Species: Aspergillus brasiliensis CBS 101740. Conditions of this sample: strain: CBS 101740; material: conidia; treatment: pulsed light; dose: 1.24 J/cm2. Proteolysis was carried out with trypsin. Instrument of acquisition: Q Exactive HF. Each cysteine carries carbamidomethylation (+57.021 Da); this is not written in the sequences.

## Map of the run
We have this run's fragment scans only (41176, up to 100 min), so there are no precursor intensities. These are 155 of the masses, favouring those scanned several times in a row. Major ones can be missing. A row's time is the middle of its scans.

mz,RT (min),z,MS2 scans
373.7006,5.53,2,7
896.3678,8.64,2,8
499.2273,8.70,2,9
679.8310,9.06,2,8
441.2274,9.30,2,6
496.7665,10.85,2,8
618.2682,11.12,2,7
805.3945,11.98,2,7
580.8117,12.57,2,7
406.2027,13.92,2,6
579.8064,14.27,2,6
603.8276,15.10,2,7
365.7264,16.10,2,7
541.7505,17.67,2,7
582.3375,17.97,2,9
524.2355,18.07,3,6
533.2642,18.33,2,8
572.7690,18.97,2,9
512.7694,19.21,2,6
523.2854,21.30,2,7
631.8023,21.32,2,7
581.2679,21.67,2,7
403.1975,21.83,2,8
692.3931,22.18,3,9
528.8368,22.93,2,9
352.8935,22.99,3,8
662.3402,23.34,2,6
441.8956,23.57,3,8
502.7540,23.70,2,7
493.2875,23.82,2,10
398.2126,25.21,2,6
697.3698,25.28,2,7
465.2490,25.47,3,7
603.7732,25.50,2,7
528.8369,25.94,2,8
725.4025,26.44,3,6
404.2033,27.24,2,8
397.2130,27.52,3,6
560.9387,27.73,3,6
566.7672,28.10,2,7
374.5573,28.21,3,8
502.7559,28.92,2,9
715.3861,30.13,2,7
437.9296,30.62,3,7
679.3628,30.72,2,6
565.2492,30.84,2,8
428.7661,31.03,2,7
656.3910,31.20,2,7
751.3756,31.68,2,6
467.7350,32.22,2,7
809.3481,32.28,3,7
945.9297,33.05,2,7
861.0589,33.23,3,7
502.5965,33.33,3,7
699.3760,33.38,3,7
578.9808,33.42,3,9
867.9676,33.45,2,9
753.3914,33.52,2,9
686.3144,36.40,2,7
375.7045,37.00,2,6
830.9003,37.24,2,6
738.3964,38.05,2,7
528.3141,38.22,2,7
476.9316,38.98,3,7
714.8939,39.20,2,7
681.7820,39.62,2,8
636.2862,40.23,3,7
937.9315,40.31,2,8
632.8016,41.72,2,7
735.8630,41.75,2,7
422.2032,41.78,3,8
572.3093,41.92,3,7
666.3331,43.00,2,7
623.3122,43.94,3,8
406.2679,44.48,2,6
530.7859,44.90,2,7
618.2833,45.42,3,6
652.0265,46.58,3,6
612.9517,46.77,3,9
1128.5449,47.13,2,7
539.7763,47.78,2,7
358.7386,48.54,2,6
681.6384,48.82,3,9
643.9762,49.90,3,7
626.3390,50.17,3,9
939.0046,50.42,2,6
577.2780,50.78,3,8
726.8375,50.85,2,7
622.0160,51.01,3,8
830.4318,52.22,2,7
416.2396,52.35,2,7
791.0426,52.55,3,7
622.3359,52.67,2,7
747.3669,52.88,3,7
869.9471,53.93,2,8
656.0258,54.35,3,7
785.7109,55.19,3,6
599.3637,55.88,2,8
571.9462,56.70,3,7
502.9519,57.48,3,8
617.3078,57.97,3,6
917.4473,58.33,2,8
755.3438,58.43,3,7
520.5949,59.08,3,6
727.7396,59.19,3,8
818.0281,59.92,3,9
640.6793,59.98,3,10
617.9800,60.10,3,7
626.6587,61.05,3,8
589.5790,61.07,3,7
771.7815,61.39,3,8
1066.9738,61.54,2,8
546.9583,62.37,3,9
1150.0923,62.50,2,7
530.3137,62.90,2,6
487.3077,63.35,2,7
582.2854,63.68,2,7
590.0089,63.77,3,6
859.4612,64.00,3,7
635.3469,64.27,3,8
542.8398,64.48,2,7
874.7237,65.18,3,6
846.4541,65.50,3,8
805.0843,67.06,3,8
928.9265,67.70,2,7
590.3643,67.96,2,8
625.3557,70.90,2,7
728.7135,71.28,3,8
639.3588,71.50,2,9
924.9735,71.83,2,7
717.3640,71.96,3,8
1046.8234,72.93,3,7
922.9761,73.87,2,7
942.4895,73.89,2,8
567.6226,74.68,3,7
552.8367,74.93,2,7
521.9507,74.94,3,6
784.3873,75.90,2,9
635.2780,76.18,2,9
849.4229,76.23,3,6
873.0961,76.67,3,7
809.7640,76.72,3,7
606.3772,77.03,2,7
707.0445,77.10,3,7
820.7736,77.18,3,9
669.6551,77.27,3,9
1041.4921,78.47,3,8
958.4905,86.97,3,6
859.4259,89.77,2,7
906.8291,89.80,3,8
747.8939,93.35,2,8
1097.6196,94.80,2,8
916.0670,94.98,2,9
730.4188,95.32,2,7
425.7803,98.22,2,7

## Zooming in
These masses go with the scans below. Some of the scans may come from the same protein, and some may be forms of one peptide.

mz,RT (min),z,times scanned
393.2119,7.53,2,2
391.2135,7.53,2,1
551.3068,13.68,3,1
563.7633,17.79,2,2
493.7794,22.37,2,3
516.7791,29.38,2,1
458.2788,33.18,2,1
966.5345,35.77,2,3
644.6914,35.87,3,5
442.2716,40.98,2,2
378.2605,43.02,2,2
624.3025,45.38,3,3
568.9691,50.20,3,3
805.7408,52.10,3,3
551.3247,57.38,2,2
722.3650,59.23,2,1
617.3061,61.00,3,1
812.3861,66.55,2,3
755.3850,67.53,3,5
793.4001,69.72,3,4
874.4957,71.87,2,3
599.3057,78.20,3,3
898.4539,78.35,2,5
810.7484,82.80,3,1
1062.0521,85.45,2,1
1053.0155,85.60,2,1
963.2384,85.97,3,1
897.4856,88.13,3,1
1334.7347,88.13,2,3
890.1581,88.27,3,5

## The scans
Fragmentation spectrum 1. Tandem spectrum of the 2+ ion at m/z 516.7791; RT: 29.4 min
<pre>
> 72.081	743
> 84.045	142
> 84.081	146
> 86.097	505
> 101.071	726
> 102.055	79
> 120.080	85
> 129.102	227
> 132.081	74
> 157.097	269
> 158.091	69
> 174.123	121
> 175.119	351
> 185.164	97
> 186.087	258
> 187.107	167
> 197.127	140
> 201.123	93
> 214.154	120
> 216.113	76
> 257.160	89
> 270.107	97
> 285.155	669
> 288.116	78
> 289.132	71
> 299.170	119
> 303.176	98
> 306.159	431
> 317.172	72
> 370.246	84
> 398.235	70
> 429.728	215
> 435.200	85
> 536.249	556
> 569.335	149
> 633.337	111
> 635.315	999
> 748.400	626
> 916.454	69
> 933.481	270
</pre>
Identified fragments: y1 175.119; y2 306.159; y3 435.200; y4 536.249; y5 635.315; y6 748.400; y8 933.481; b2 157.097; b3 285.155; b4 398.235; y1-17 158.091; y2-17 289.132; y7-18(2+) 429.728; y8-17 916.454; a2 129.102; a3 257.160; a4 370.246; internal GQ 186.087; internal VT 201.123; internal GQI 299.170; immonium V 72.081; immonium E-18 84.045; immonium L/I 86.097; immonium Q 101.071; immonium E 102.055
Top candidate: VGQIVTEMR (confidence 99%)

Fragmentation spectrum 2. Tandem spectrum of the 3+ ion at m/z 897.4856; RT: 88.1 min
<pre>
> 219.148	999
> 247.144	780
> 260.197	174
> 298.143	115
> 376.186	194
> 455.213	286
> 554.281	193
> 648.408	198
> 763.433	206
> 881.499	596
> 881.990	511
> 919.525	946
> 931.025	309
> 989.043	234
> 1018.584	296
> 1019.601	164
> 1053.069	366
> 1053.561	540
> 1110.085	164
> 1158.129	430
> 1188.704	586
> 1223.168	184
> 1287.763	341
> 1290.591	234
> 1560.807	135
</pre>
Identified fragments: none made
Top candidate: not identified

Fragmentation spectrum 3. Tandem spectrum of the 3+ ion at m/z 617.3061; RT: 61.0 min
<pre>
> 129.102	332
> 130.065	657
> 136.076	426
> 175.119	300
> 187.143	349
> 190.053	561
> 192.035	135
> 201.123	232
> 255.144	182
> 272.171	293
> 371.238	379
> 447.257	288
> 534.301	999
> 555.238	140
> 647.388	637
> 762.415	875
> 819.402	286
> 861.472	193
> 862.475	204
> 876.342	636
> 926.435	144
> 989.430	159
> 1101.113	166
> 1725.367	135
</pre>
Identified fragments: y1 175.119; y2 272.171; y3 371.238; y4 534.301; y5 647.388; y6 762.415; y7 861.472; b1 190.053; b7 876.342; b8 989.430; y2-17 255.144; immonium Y 136.076; y7 iso1 862.475
Top candidate: [+42.0106]-M[+15.9949]ENEKGEIVDLYVPR (confidence 99%)

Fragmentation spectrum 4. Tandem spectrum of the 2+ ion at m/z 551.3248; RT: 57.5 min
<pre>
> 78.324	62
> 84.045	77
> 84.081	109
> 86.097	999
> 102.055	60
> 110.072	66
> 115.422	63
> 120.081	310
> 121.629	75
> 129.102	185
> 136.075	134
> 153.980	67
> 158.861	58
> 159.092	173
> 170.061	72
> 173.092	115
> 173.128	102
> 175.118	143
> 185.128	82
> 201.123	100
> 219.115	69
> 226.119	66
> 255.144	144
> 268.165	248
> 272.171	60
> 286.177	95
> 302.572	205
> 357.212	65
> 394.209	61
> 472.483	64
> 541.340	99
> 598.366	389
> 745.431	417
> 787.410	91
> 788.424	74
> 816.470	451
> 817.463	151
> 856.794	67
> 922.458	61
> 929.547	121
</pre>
Identified fragments: y1 175.118; y2 272.171; y5 541.340; y6 598.366; y7 745.431; y8 816.470; y9 929.547; b2 173.092; b3 286.177; b4 357.212; y2-17 255.144; b3-18 268.165; internal IA 185.128; immonium L/I 86.097; immonium F 120.081
Top candidate: ATIAFGGVLPR (confidence 99%)

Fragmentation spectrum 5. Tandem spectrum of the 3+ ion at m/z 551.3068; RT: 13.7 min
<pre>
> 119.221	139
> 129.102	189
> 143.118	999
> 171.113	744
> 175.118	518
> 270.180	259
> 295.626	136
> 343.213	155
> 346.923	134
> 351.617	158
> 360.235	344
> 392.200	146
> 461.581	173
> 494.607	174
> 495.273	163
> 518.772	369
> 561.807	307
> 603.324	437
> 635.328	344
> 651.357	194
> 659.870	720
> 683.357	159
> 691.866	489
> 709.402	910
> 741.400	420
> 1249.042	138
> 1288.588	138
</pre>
Identified fragments: none made
Top candidate: no reliable match

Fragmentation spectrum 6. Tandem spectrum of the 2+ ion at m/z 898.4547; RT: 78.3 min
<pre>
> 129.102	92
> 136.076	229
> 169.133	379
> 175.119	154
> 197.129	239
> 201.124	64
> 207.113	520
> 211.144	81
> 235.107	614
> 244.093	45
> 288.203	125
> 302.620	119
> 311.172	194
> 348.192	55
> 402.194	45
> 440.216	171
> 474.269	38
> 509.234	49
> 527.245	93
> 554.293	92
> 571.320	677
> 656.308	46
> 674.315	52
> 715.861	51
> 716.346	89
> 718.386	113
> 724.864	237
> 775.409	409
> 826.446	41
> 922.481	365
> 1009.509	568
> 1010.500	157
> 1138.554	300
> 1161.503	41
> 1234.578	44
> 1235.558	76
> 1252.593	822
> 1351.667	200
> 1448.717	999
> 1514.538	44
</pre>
Identified fragments: y1 175.119; y2 288.203; y4 474.269; y5 571.320; y6 718.386; y7 775.409; y8 922.481; y9 1009.509; y10 1138.554; y11 1252.593; y12 1351.667; y13 1448.717; y13(2+) 724.864; b2 235.107; b3 348.192; y5-17 554.293; y11-18 1234.578; y11-17 1235.558; y13-18(2+) 715.861; y13-17(2+) 716.346; a2 207.113; internal PV-28 169.133; internal PV 197.129; internal LP 211.144; internal NE 244.093; internal PVN 311.172; internal PVNE 440.216; internal PVNES 527.245; internal PVNESF 674.315; immonium Y 136.076
Top candidate: AYLPVNESFGFPGELR (confidence 99%)

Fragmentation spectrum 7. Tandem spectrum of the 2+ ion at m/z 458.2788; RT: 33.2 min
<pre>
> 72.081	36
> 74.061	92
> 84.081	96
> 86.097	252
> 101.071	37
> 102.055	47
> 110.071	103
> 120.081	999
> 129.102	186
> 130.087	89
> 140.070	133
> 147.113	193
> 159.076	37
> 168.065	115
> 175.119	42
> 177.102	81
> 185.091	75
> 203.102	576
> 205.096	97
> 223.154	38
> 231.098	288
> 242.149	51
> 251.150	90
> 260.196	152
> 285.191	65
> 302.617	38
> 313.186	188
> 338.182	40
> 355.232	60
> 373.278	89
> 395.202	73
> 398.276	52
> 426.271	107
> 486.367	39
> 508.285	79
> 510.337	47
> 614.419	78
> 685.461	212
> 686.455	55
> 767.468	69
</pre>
Identified fragments: y1 147.113; y2 260.196; y3 373.278; y4 486.367; y6 614.419; y7 685.461; b2 231.098; y1-18 129.102; y1-17 130.087; a1 74.061; a2 203.102; internal GAI 242.149; internal AGAI 313.186; internal GAII 355.232; immonium K-17 84.081; immonium L/I 86.097; immonium E 102.055
Top candidate: TEAGAIILK (confidence 99%)

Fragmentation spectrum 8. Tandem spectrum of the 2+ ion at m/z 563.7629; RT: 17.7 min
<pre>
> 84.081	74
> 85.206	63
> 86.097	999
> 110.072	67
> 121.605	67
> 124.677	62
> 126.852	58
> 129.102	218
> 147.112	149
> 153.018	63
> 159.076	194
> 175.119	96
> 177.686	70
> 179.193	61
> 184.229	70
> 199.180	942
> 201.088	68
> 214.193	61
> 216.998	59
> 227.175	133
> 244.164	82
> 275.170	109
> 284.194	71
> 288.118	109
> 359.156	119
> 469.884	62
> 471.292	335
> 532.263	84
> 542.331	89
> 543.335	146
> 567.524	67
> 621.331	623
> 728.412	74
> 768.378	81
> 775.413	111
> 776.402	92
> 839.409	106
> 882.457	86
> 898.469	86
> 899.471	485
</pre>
Identified fragments: y1 175.119; y5 621.331; y6 768.378; y7 839.409; b2 159.076; b3 288.118; b4 359.156; y7-64 775.413
Top candidate: TGEAM[+15.9949]PTTFR (confidence 99%)
Probable co-eluting peptide: LIGNGQAPVQK [z=2] - y1 147.112; b2 227.175; y2 275.170; b3 284.194; y4 471.292; y5 542.331; y9 898.469

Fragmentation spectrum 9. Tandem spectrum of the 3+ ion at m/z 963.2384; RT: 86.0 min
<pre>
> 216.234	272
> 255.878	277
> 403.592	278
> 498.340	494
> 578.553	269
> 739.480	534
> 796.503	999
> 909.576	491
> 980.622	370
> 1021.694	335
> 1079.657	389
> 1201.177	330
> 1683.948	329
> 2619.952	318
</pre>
Identified fragments: y4 498.340; y7 739.480; y8 796.503; y9 909.576; y10 980.622
Top candidate: AASAALGNLAVNADNKVLIVALGGLAPLIR isolated at M+2 (confidence 55%)

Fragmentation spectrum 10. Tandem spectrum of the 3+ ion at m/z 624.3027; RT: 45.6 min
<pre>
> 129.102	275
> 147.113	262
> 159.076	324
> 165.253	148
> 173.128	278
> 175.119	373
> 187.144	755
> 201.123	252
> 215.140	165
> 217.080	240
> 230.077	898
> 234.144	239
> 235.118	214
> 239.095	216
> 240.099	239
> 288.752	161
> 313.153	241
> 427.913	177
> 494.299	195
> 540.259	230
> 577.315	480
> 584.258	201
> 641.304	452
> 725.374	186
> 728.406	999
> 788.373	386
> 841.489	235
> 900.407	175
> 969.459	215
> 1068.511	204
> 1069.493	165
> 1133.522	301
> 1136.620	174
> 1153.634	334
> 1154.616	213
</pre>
Identified fragments: y1 147.113; y2 234.144; y4 494.299; y6 728.406; y7 841.489; y10 1153.634; y10(2+) 577.315; b3 230.077; y1-18 129.102; y10-17 1136.620
Top candidate: GGDASTDNPTNIPHFLSK (confidence 90%)

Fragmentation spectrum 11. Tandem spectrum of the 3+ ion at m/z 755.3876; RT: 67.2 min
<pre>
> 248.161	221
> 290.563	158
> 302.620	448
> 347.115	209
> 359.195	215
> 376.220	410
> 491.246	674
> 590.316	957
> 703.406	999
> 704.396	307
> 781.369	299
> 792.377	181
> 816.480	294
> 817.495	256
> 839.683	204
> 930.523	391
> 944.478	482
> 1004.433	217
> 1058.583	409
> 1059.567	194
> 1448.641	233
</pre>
Identified fragments: y2 248.161; y3 376.220; y4 491.246; y5 590.316; y6 703.406; y7 816.480; y8 930.523; y10 1058.583; b6 792.377; b13 1448.641; b14(2+) 781.369; y3-17 359.195; internal WC 347.115
Top candidate: KIWCFGPDTTGANLLVDQTK (confidence 90%)

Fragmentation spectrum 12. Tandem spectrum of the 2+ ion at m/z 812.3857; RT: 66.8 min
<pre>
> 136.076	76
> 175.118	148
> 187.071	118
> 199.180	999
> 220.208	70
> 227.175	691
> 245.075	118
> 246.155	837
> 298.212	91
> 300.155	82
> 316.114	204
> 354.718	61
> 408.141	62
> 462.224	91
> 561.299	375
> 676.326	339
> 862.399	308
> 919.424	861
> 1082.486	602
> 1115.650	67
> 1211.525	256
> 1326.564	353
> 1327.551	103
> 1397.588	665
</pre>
Identified fragments: y1 175.118; y2 246.155; y4 462.224; y5 561.299; y6 676.326; y7 862.399; y8 919.424; y9 1082.486; y10 1211.525; y11 1326.564; y12 1397.588; b2 227.175; b3 298.212; a2 199.180; internal AD 187.071; internal DE 245.075; internal LAD 300.155; internal ADE 316.114; internal DEY 408.141; immonium Y 136.076
Top candidate: LLADEYGWDVTDAR (confidence 99%)

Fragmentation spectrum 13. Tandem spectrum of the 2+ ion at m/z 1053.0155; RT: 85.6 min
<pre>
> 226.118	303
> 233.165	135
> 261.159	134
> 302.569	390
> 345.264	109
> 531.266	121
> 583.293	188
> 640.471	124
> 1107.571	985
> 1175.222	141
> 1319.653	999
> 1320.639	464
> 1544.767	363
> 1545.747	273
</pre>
Identified fragments: y5 583.293; y10 1107.571; y12 1319.653; y14 1544.767; b2 261.159; a2 233.165; internal PQ 226.118
Top candidate: FLGENPQPDPAAWVFGFGR (confidence 90%)

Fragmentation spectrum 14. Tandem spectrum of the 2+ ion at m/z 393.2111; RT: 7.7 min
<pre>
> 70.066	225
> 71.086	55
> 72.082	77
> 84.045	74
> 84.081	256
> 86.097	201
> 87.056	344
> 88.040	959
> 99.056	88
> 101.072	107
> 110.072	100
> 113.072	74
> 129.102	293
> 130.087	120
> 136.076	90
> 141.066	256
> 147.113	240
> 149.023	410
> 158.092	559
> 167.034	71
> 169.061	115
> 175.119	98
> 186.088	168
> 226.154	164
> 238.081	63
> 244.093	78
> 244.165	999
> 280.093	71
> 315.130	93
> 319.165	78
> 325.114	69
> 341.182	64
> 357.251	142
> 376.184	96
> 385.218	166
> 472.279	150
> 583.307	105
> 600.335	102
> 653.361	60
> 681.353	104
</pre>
Identified fragments: y1 147.113; y2 244.165; y3 357.251; y4 472.279; y5 600.335; b2 186.088; y1-18 129.102; y1-17 130.087; y2-18 226.154; y5-17 583.307; y6-18 653.361; b2-17 169.061; a1 87.056; a2 158.092; internal QD 244.093; internal AQD 315.130; immonium P 70.066; immonium Q-17 84.045; immonium K-17 84.081; immonium L/I 86.097; immonium D 88.040; immonium Q 101.072
Top candidate: NAQDLPK (confidence 99%)

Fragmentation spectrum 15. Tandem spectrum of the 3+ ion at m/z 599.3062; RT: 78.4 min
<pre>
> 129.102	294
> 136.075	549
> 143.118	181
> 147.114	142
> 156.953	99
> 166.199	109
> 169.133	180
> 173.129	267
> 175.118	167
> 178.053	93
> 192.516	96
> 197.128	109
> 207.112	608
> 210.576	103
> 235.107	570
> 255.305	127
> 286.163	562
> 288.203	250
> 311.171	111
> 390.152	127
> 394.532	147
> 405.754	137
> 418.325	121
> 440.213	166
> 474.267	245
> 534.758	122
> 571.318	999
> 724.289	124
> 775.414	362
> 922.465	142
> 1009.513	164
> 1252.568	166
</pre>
The same neutral mass as scan 6, at another charge and at about the same time. Shared peaks include that scan's b2, y1, y2, y4, y5, y7, y8 and y9.
Identified fragments: y1 175.118; y2 288.203; y4 474.267; y5 571.318; y5(2+) 286.163; y7 775.414; y8 922.465; y9 1009.513; b2 235.107; a2 207.112; internal PV-28 169.133; internal PV 197.128; internal PVN 311.171; internal PVNE 440.213; immonium Y 136.075
Top candidate: AYLPVNESFGFPGELR (confidence 99%)

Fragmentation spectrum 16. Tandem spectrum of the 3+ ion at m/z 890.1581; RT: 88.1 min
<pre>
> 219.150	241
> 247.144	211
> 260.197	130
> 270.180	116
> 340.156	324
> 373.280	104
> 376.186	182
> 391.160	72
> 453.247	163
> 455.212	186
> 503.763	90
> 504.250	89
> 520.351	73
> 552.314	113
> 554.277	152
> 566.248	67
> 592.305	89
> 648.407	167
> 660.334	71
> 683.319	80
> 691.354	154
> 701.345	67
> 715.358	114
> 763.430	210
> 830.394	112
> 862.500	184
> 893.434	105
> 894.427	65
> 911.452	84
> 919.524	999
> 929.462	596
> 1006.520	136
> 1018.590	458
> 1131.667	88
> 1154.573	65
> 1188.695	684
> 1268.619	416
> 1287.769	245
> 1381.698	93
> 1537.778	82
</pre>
Identified fragments: y2 260.197; y3 373.280; y4 520.351; y5 648.407; y6 763.430; y7 862.500; y8 919.524; y9 1018.590; y10 1131.667; y11 1188.695; y12 1287.769; b2 247.144; b3 376.186; b6 715.358; b7 830.394; b8 929.462; b11 1154.573; b12 1268.619; b13 1381.698; b15 1537.778; b8-18 911.452; a2 219.150; internal IVG 270.180; internal DQF 391.160; internal PAGNI 453.247; internal PIED 455.212; internal PAGNIV 552.314
Top candidate: FVEPIEDVPAGNIVGLVGVDQFLLK (confidence 99%)

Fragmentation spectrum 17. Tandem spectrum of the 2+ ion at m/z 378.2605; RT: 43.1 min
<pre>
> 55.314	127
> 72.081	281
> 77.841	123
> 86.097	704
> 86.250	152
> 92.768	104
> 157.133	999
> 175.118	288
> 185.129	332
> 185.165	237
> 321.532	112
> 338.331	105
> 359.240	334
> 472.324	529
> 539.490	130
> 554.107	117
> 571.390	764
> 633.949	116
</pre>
Identified fragments: y1 175.118; y3 359.240; y4 472.324; y5 571.390; b2 185.129; a2 157.133; immonium V 72.081; immonium L/I 86.097
Top candidate: AIVLAIR (confidence 95%)

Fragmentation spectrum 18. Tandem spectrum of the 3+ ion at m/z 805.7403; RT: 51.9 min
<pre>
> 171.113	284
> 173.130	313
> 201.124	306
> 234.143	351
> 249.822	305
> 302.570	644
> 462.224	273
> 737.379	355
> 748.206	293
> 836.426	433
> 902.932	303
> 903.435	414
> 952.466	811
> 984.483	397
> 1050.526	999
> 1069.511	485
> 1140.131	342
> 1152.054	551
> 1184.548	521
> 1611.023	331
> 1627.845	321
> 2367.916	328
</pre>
Identified fragments: y2 234.143; y7 737.379; y11 1069.511; y17(2+) 902.932; y18(2+) 952.466; y20(2+) 1050.526; b2 201.124; a2 173.130; y17(2+) iso1 903.435
Top candidate: ISDPVVSYRETVSGTSSMTALSK (confidence 90%)

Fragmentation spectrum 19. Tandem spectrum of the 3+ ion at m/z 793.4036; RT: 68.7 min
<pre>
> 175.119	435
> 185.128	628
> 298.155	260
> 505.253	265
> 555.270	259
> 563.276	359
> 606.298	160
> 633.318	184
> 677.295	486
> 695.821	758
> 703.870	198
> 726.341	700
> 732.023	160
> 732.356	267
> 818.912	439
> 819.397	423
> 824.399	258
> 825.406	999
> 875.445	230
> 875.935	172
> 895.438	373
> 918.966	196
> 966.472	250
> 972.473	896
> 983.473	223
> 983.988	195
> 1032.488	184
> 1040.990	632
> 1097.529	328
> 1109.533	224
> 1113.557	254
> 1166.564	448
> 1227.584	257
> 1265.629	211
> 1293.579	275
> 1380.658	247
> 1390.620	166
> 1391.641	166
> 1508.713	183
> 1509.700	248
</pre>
Identified fragments: y1 175.119; y5 563.276; y6 726.341; y7 825.406; y8 972.473; y9 1109.533; y9(2+) 555.270; y10 1166.564; y11 1265.629; y11(2+) 633.318; y12 1380.658; y13 1508.713; y14(2+) 818.912; y15(2+) 875.445; y16(2+) 918.966; y17(2+) 983.473; y18(2+) 1040.990; y19(2+) 1097.529; b2 185.128; b10 1113.557; b13(2+) 703.870; y18-17(2+) 1032.488
Top candidate: ALIDESIKQDVGHFVYSSVDR (confidence 99%)

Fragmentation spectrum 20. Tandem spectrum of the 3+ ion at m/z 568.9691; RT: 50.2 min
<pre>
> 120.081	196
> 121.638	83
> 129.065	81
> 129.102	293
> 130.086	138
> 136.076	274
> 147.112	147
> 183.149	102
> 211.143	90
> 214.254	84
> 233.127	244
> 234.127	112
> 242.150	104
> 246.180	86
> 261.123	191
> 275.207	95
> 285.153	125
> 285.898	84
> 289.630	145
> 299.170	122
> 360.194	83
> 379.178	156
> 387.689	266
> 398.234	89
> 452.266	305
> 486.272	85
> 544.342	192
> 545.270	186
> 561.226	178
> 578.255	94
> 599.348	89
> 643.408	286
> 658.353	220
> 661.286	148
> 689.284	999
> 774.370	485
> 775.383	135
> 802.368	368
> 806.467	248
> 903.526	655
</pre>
Identified fragments: y1 147.112; y2 246.180; y5 544.342; y6 643.408; y7 806.467; y8 903.526; y8(2+) 452.266; b5 561.226; b6 689.284; b7 802.368; y1-18 129.102; y1-17 130.086; a6 661.286; a7 774.370; internal LP-28 183.149; internal LP 211.143; internal PY-28 233.127; internal QL 242.150; internal PY 261.123; internal VNA 285.153; internal NAI 299.170; internal PYVNA 545.270; internal PYVNAI 658.353; immonium Y 136.076
Top candidate: SSDRDQLPYVNAIVK (confidence 99%)

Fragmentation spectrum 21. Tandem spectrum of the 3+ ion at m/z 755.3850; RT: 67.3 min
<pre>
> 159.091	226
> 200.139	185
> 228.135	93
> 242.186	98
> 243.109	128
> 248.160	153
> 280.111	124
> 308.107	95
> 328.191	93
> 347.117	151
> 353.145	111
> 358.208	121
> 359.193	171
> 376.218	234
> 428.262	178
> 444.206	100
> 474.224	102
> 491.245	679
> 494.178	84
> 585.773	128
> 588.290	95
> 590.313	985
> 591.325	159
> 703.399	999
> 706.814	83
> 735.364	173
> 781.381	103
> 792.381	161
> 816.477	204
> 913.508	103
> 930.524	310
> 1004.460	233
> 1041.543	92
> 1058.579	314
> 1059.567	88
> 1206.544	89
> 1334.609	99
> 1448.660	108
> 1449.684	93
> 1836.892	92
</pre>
Same precursor as scan 11 and at about the same time. Shared peaks include scan 11's y2, y3, y4, y5, y6, y7, y8 and y10.
Identified fragments: y2 248.160; y3 376.218; y4 491.245; y5 590.313; y6 703.399; y7 816.477; y8 930.524; y10 1058.579; y17 1836.892; b2 242.186; b3 428.262; b4 588.290; b5 735.364; b6 792.381; b8 1004.460; b10 1206.544; b12 1334.609; b13 1448.660; b14(2+) 781.381; y3-18 358.208; y3-17 359.193; y4-17 474.224; y8-17 913.508; y10-17 1041.543; internal NL-28 200.139; internal NL 228.135; internal GAN 243.109; internal CF-28 280.111; internal CF 308.107; internal WC 347.117; internal VDQT 444.206; immonium W 159.091
Top candidate: KIWCFGPDTTGANLLVDQTK (confidence 99%)

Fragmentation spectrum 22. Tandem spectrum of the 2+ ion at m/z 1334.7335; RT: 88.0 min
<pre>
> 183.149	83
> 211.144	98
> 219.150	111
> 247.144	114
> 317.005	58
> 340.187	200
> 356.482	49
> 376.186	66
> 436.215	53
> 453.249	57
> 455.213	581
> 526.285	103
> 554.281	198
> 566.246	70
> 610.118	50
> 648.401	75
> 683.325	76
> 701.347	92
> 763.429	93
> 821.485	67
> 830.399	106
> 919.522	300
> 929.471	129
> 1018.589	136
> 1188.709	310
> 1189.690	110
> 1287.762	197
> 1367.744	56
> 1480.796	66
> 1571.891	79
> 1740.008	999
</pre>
The same neutral mass as scan 16, at another charge and at about the same time. Recurring here: that scan's b7, b8, y5, y6, y8, y9, y11 and y12.
Identified fragments: y5 648.401; y6 763.429; y8 919.522; y9 1018.589; y11 1188.709; y12 1287.762; y15 1571.891; y17 1740.008; b2 247.144; b3 376.186; b7 830.399; b8 929.471; b14 1480.796; a2 219.150; internal PI-28 183.149; internal PI 211.144; internal EPI 340.187; internal PIED 455.213; internal PIEDV 554.281
Top candidate: FVEPIEDVPAGNIVGLVGVDQFLLK (confidence 90%)

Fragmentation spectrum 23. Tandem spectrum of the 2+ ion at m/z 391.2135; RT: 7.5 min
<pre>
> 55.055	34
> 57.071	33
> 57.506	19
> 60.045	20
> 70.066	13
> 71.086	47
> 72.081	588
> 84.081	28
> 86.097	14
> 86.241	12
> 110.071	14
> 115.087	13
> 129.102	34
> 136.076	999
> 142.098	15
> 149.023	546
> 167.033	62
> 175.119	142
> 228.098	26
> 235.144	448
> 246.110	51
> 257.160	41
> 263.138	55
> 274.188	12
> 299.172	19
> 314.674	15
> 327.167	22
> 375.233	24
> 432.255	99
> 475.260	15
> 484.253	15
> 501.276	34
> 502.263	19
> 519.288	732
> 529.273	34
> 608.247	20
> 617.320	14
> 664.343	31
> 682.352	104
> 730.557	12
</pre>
Identified fragments: y1 175.119; y2 274.188; y3 375.233; y4 432.255; y5 519.288; y6 682.352; b2 263.138; y2-17 257.160; y5-18 501.276; y5-17 502.263; y6-18 664.343; a2 235.144; internal SGT-18 228.098; internal SGT 246.110; immonium S 60.045; immonium V 72.081; immonium Y 136.076
Top candidate: VYSGTVR (confidence 99%)

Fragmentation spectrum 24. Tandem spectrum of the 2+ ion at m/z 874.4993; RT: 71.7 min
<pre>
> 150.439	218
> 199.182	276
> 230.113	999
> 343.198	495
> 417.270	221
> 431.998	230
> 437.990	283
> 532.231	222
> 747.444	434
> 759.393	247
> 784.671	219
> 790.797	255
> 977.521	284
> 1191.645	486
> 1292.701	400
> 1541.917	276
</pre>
Identified fragments: y6 747.444; y8 977.521; y10 1191.645; y11 1292.701; b2 230.113; b3 343.198
Top candidate: TQLLTTIETPYQIVK (confidence 90%)

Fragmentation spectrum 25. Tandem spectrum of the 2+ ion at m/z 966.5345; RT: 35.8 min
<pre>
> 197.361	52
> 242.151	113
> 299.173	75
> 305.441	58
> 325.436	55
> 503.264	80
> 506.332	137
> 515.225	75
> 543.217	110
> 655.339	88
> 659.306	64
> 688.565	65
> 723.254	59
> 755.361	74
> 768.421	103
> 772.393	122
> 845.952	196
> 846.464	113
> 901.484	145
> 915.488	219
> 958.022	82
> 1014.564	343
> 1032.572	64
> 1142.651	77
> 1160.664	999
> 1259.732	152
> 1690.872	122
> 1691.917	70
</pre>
Identified fragments: y4 506.332; y10 1160.664; y11 1259.732; y15(2+) 845.952; b2 242.151; b3 299.173; b7 772.393; y10-18 1142.651; y16-17(2+) 901.484; b7-17 755.361; p-17(2+) 958.022; internal PGKKED 655.339
Top candidate: IQGPNYVPGKKEDLFVK (confidence 90%)

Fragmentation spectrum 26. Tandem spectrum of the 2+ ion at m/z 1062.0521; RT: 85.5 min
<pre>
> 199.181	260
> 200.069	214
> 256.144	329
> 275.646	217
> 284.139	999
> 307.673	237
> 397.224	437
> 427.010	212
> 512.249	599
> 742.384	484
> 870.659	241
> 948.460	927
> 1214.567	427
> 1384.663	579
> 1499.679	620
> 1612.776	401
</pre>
Identified fragments: none made
Top candidate: not identified

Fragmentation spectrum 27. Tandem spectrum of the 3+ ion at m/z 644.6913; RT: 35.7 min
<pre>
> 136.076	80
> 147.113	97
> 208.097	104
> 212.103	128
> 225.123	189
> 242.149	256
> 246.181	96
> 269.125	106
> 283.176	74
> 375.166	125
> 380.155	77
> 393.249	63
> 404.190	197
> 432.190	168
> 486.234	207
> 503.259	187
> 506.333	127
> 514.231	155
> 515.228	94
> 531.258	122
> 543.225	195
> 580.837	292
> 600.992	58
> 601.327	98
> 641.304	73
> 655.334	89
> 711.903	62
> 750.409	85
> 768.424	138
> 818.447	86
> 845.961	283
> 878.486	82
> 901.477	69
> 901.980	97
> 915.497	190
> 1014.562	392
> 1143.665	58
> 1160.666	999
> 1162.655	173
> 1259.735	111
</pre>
The same neutral mass as scan 25, in a different charge state and at about the same time. Shared peaks include that scan's b2, y4, y10, y11 and y15(2+).
Identified fragments: y1 147.113; y2 246.181; y3 393.249; y4 506.333; y6 750.409; y10 1160.666; y10(2+) 580.837; y11 1259.735; y12(2+) 711.903; y15(2+) 845.961; b2 242.149; y16-17(2+) 901.477; b2-17 225.123; internal PN 212.103; internal GPN 269.125; internal PGK 283.176; internal PNY 375.166; internal GPNY 432.190; immonium Y 136.076; y16-17(2+) iso1 901.980
Top candidate: IQGPNYVPGKKEDLFVK (confidence 99%)

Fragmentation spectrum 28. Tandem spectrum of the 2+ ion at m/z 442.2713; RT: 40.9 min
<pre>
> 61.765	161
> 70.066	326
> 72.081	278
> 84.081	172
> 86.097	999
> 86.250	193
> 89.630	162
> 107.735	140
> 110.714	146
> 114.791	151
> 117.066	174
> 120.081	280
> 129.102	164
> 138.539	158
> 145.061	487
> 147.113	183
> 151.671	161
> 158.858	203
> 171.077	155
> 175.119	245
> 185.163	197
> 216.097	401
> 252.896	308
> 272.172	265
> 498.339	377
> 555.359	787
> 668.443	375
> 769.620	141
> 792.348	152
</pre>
Identified fragments: y1 175.119; y4 498.339; y5 555.359; y6 668.443; b2 145.061; b3 216.097; a2 117.066; immonium P 70.066; immonium L/I 86.097
Top candidate: SGALGPLIR (confidence 99%)

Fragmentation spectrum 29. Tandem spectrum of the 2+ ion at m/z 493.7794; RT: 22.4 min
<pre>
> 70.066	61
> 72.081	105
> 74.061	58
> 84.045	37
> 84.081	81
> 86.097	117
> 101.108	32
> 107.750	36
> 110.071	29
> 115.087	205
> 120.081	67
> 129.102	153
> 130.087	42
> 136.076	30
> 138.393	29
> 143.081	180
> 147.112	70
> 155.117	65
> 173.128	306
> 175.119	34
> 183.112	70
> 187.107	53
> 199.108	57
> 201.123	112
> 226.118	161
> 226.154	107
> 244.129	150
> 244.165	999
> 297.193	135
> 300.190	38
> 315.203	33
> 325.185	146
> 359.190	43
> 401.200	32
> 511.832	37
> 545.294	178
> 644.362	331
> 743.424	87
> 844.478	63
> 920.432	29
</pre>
Identified fragments: y1 147.112; y2 244.165; y3 359.190; y5 545.294; y6 644.362; y7 743.424; y8 844.478; b2 143.081; b3 244.129; y1-18 129.102; y1-17 130.087; y2-18 226.154; b3-18 226.118; b4-18 325.185; a2 115.087; internal TV-28 173.128; internal TV-18 183.112; internal VS 187.107; internal TV 201.123; internal TVV 300.190; internal VSVD 401.200; immonium P 70.066; immonium V 72.081; immonium T 74.061; immonium K-17 84.081; immonium K 101.108
Top candidate: AATVVSVDPK (confidence 99%)

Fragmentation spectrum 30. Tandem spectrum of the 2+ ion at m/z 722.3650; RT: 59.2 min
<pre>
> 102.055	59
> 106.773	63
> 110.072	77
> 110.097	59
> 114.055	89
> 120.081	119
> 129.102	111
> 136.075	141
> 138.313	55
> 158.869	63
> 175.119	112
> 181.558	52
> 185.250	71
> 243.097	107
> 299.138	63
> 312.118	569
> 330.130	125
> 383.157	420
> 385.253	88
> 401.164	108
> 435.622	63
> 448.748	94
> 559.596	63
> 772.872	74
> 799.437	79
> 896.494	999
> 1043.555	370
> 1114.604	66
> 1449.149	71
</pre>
Identified fragments: y1 175.119; y3 385.253; y7 799.437; y8 896.494; y8(2+) 448.748; y9 1043.555; y10 1114.604; b1 114.055; b2 243.097; b3 330.130; b4 401.164; b3-18 312.118; b4-18 383.157; immonium E 102.055; immonium F 120.081
Top candidate: [+42.0106]-AESAFPSAQQPLR (confidence 99%)

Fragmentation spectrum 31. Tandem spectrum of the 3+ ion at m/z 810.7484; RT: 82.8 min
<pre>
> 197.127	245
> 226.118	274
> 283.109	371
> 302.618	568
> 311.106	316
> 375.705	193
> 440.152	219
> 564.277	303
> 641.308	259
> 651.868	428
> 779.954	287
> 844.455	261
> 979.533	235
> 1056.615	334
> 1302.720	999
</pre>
Identified fragments: y4 564.277; y8 979.533; y11 1302.720; y11(2+) 651.868; b2 311.106; b3 440.152; a2 283.109; internal VP 197.127
Top candidate: M[+15.9949]YEAFLEEVPLLSSLKPYER (confidence 90%)

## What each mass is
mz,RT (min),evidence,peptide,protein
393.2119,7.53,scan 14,NAQDLPK,Elongation factor 2 (A0A1L9UWY7)
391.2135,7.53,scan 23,VYSGTVR,Elongation factor 2 (A0A1L9UWY7)
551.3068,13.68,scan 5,not assigned,-
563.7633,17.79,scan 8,TGEAM[+15.9949]PTTFR,NmrA-like domain-containing protein (A0A1L9UZN0)
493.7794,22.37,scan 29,AATVVSVDPK,cAMP-dependent protein kinase regulatory subunit (A0A1L9UJU7)
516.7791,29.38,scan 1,VGQIVTEMR,Elongation factor 2 (A0A1L9UWY7)
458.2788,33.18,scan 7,TEAGAIILK,O-methylsterigmatocystin oxidoreductase (A0A1L9UB58)
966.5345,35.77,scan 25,IQGPNYVPGKKEDLFVK,Elongation factor 2 (A0A1L9UWY7)
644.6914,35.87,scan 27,IQGPNYVPGKKEDLFVK,Elongation factor 2 (A0A1L9UWY7)
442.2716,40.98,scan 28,SGALGPLIR,Vacuolar protein 8 (A0A1L9UZS1)
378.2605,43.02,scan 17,AIVLAIR,26S proteasome regulatory subunit RPN1 (A0A1L9UFP5)
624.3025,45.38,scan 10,GGDASTDNPTNIPHFLSK,NmrA-like domain-containing protein (A0A1L9UZN0)
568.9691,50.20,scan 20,SSDRDQLPYVNAIVK,O-methylsterigmatocystin oxidoreductase (A0A1L9UB58)
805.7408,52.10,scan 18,ISDPVVSYRETVSGTSSMTALSK,Elongation factor 2 (A0A1L9UWY7)
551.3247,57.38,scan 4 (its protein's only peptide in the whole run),ATIAFGGVLPR,Histone H2A (A0A1L9UKE9) (rests on one peptide)
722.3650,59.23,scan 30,[+42.0106]-AESAFPSAQQPLR,cAMP-dependent protein kinase regulatory subunit (A0A1L9UJU7)
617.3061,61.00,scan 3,[+42.0106]-M[+15.9949]ENEKGEIVDLYVPR,40S ribosomal protein S21 (A0A1L9UMB1)
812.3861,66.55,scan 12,LLADEYGWDVTDAR,Elongation factor 2 (A0A1L9UWY7)
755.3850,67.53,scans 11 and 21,KIWCFGPDTTGANLLVDQTK,Elongation factor 2 (A0A1L9UWY7)
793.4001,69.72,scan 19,ALIDESIKQDVGHFVYSSVDR,NmrA-like domain-containing protein (A0A1L9UZN0)
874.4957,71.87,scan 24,TQLLTTIETPYQIVK,O-methylsterigmatocystin oxidoreductase (A0A1L9UB58)
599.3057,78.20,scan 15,AYLPVNESFGFPGELR,Elongation factor 2 (A0A1L9UWY7)
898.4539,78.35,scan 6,AYLPVNESFGFPGELR,Elongation factor 2 (A0A1L9UWY7)
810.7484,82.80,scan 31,M[+15.9949]YEAFLEEVPLLSSLKPYER,cAMP-dependent protein kinase regulatory subunit (A0A1L9UJU7)
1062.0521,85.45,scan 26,not assigned,-
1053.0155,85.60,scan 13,FLGENPQPDPAAWVFGFGR,O-methylsterigmatocystin oxidoreductase (A0A1L9UB58)
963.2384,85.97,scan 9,AASAALGNLAVNADNKVLIVALGGLAPLIR isolated at M+2 (uncertain),"Vacuolar protein 8 (A0A1L9UZS1), if the peptide is right"
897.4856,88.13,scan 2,not assigned,-
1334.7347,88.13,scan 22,FVEPIEDVPAGNIVGLVGVDQFLLK,Elongation factor 2 (A0A1L9UWY7)
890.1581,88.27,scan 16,FVEPIEDVPAGNIVGLVGVDQFLLK,Elongation factor 2 (A0A1L9UWY7)

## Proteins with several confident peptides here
- Scans 1, 6, 11, 12, 14, 15, 16, 18, 21, 22, 23, 25 and 27: 9 peptides of Elongation factor 2 (ASPBRDRAFT_400991, A0A1L9UWY7). These scans cover residues 389-395, 402-418, 430-454, 486-492, 545-567, 607-640, 759-774 and 805-813 of its 832 residues.
- Scans 7, 13, 20 and 24: 4 peptides of O-methylsterigmatocystin oxidoreductase (ASPBRDRAFT_46187, A0A1L9UB58). These scans cover residues 174-182, 244-258, 348-362 and 421-439 of its 509 residues.
- Scans 8, 10 and 19: 3 peptides of NmrA-like domain-containing protein (ASPBRDRAFT_36380, A0A1L9UZN0). These scans cover residues 16-54 and 153-162 of its 217 residues.
- Scans 29, 30 and 31: 3 peptides of cAMP-dependent protein kinase regulatory subunit (ASPBRDRAFT_43348, A0A1L9UJU7). These scans cover residues 2-14, 248-257 and 282-301 of its 411 residues.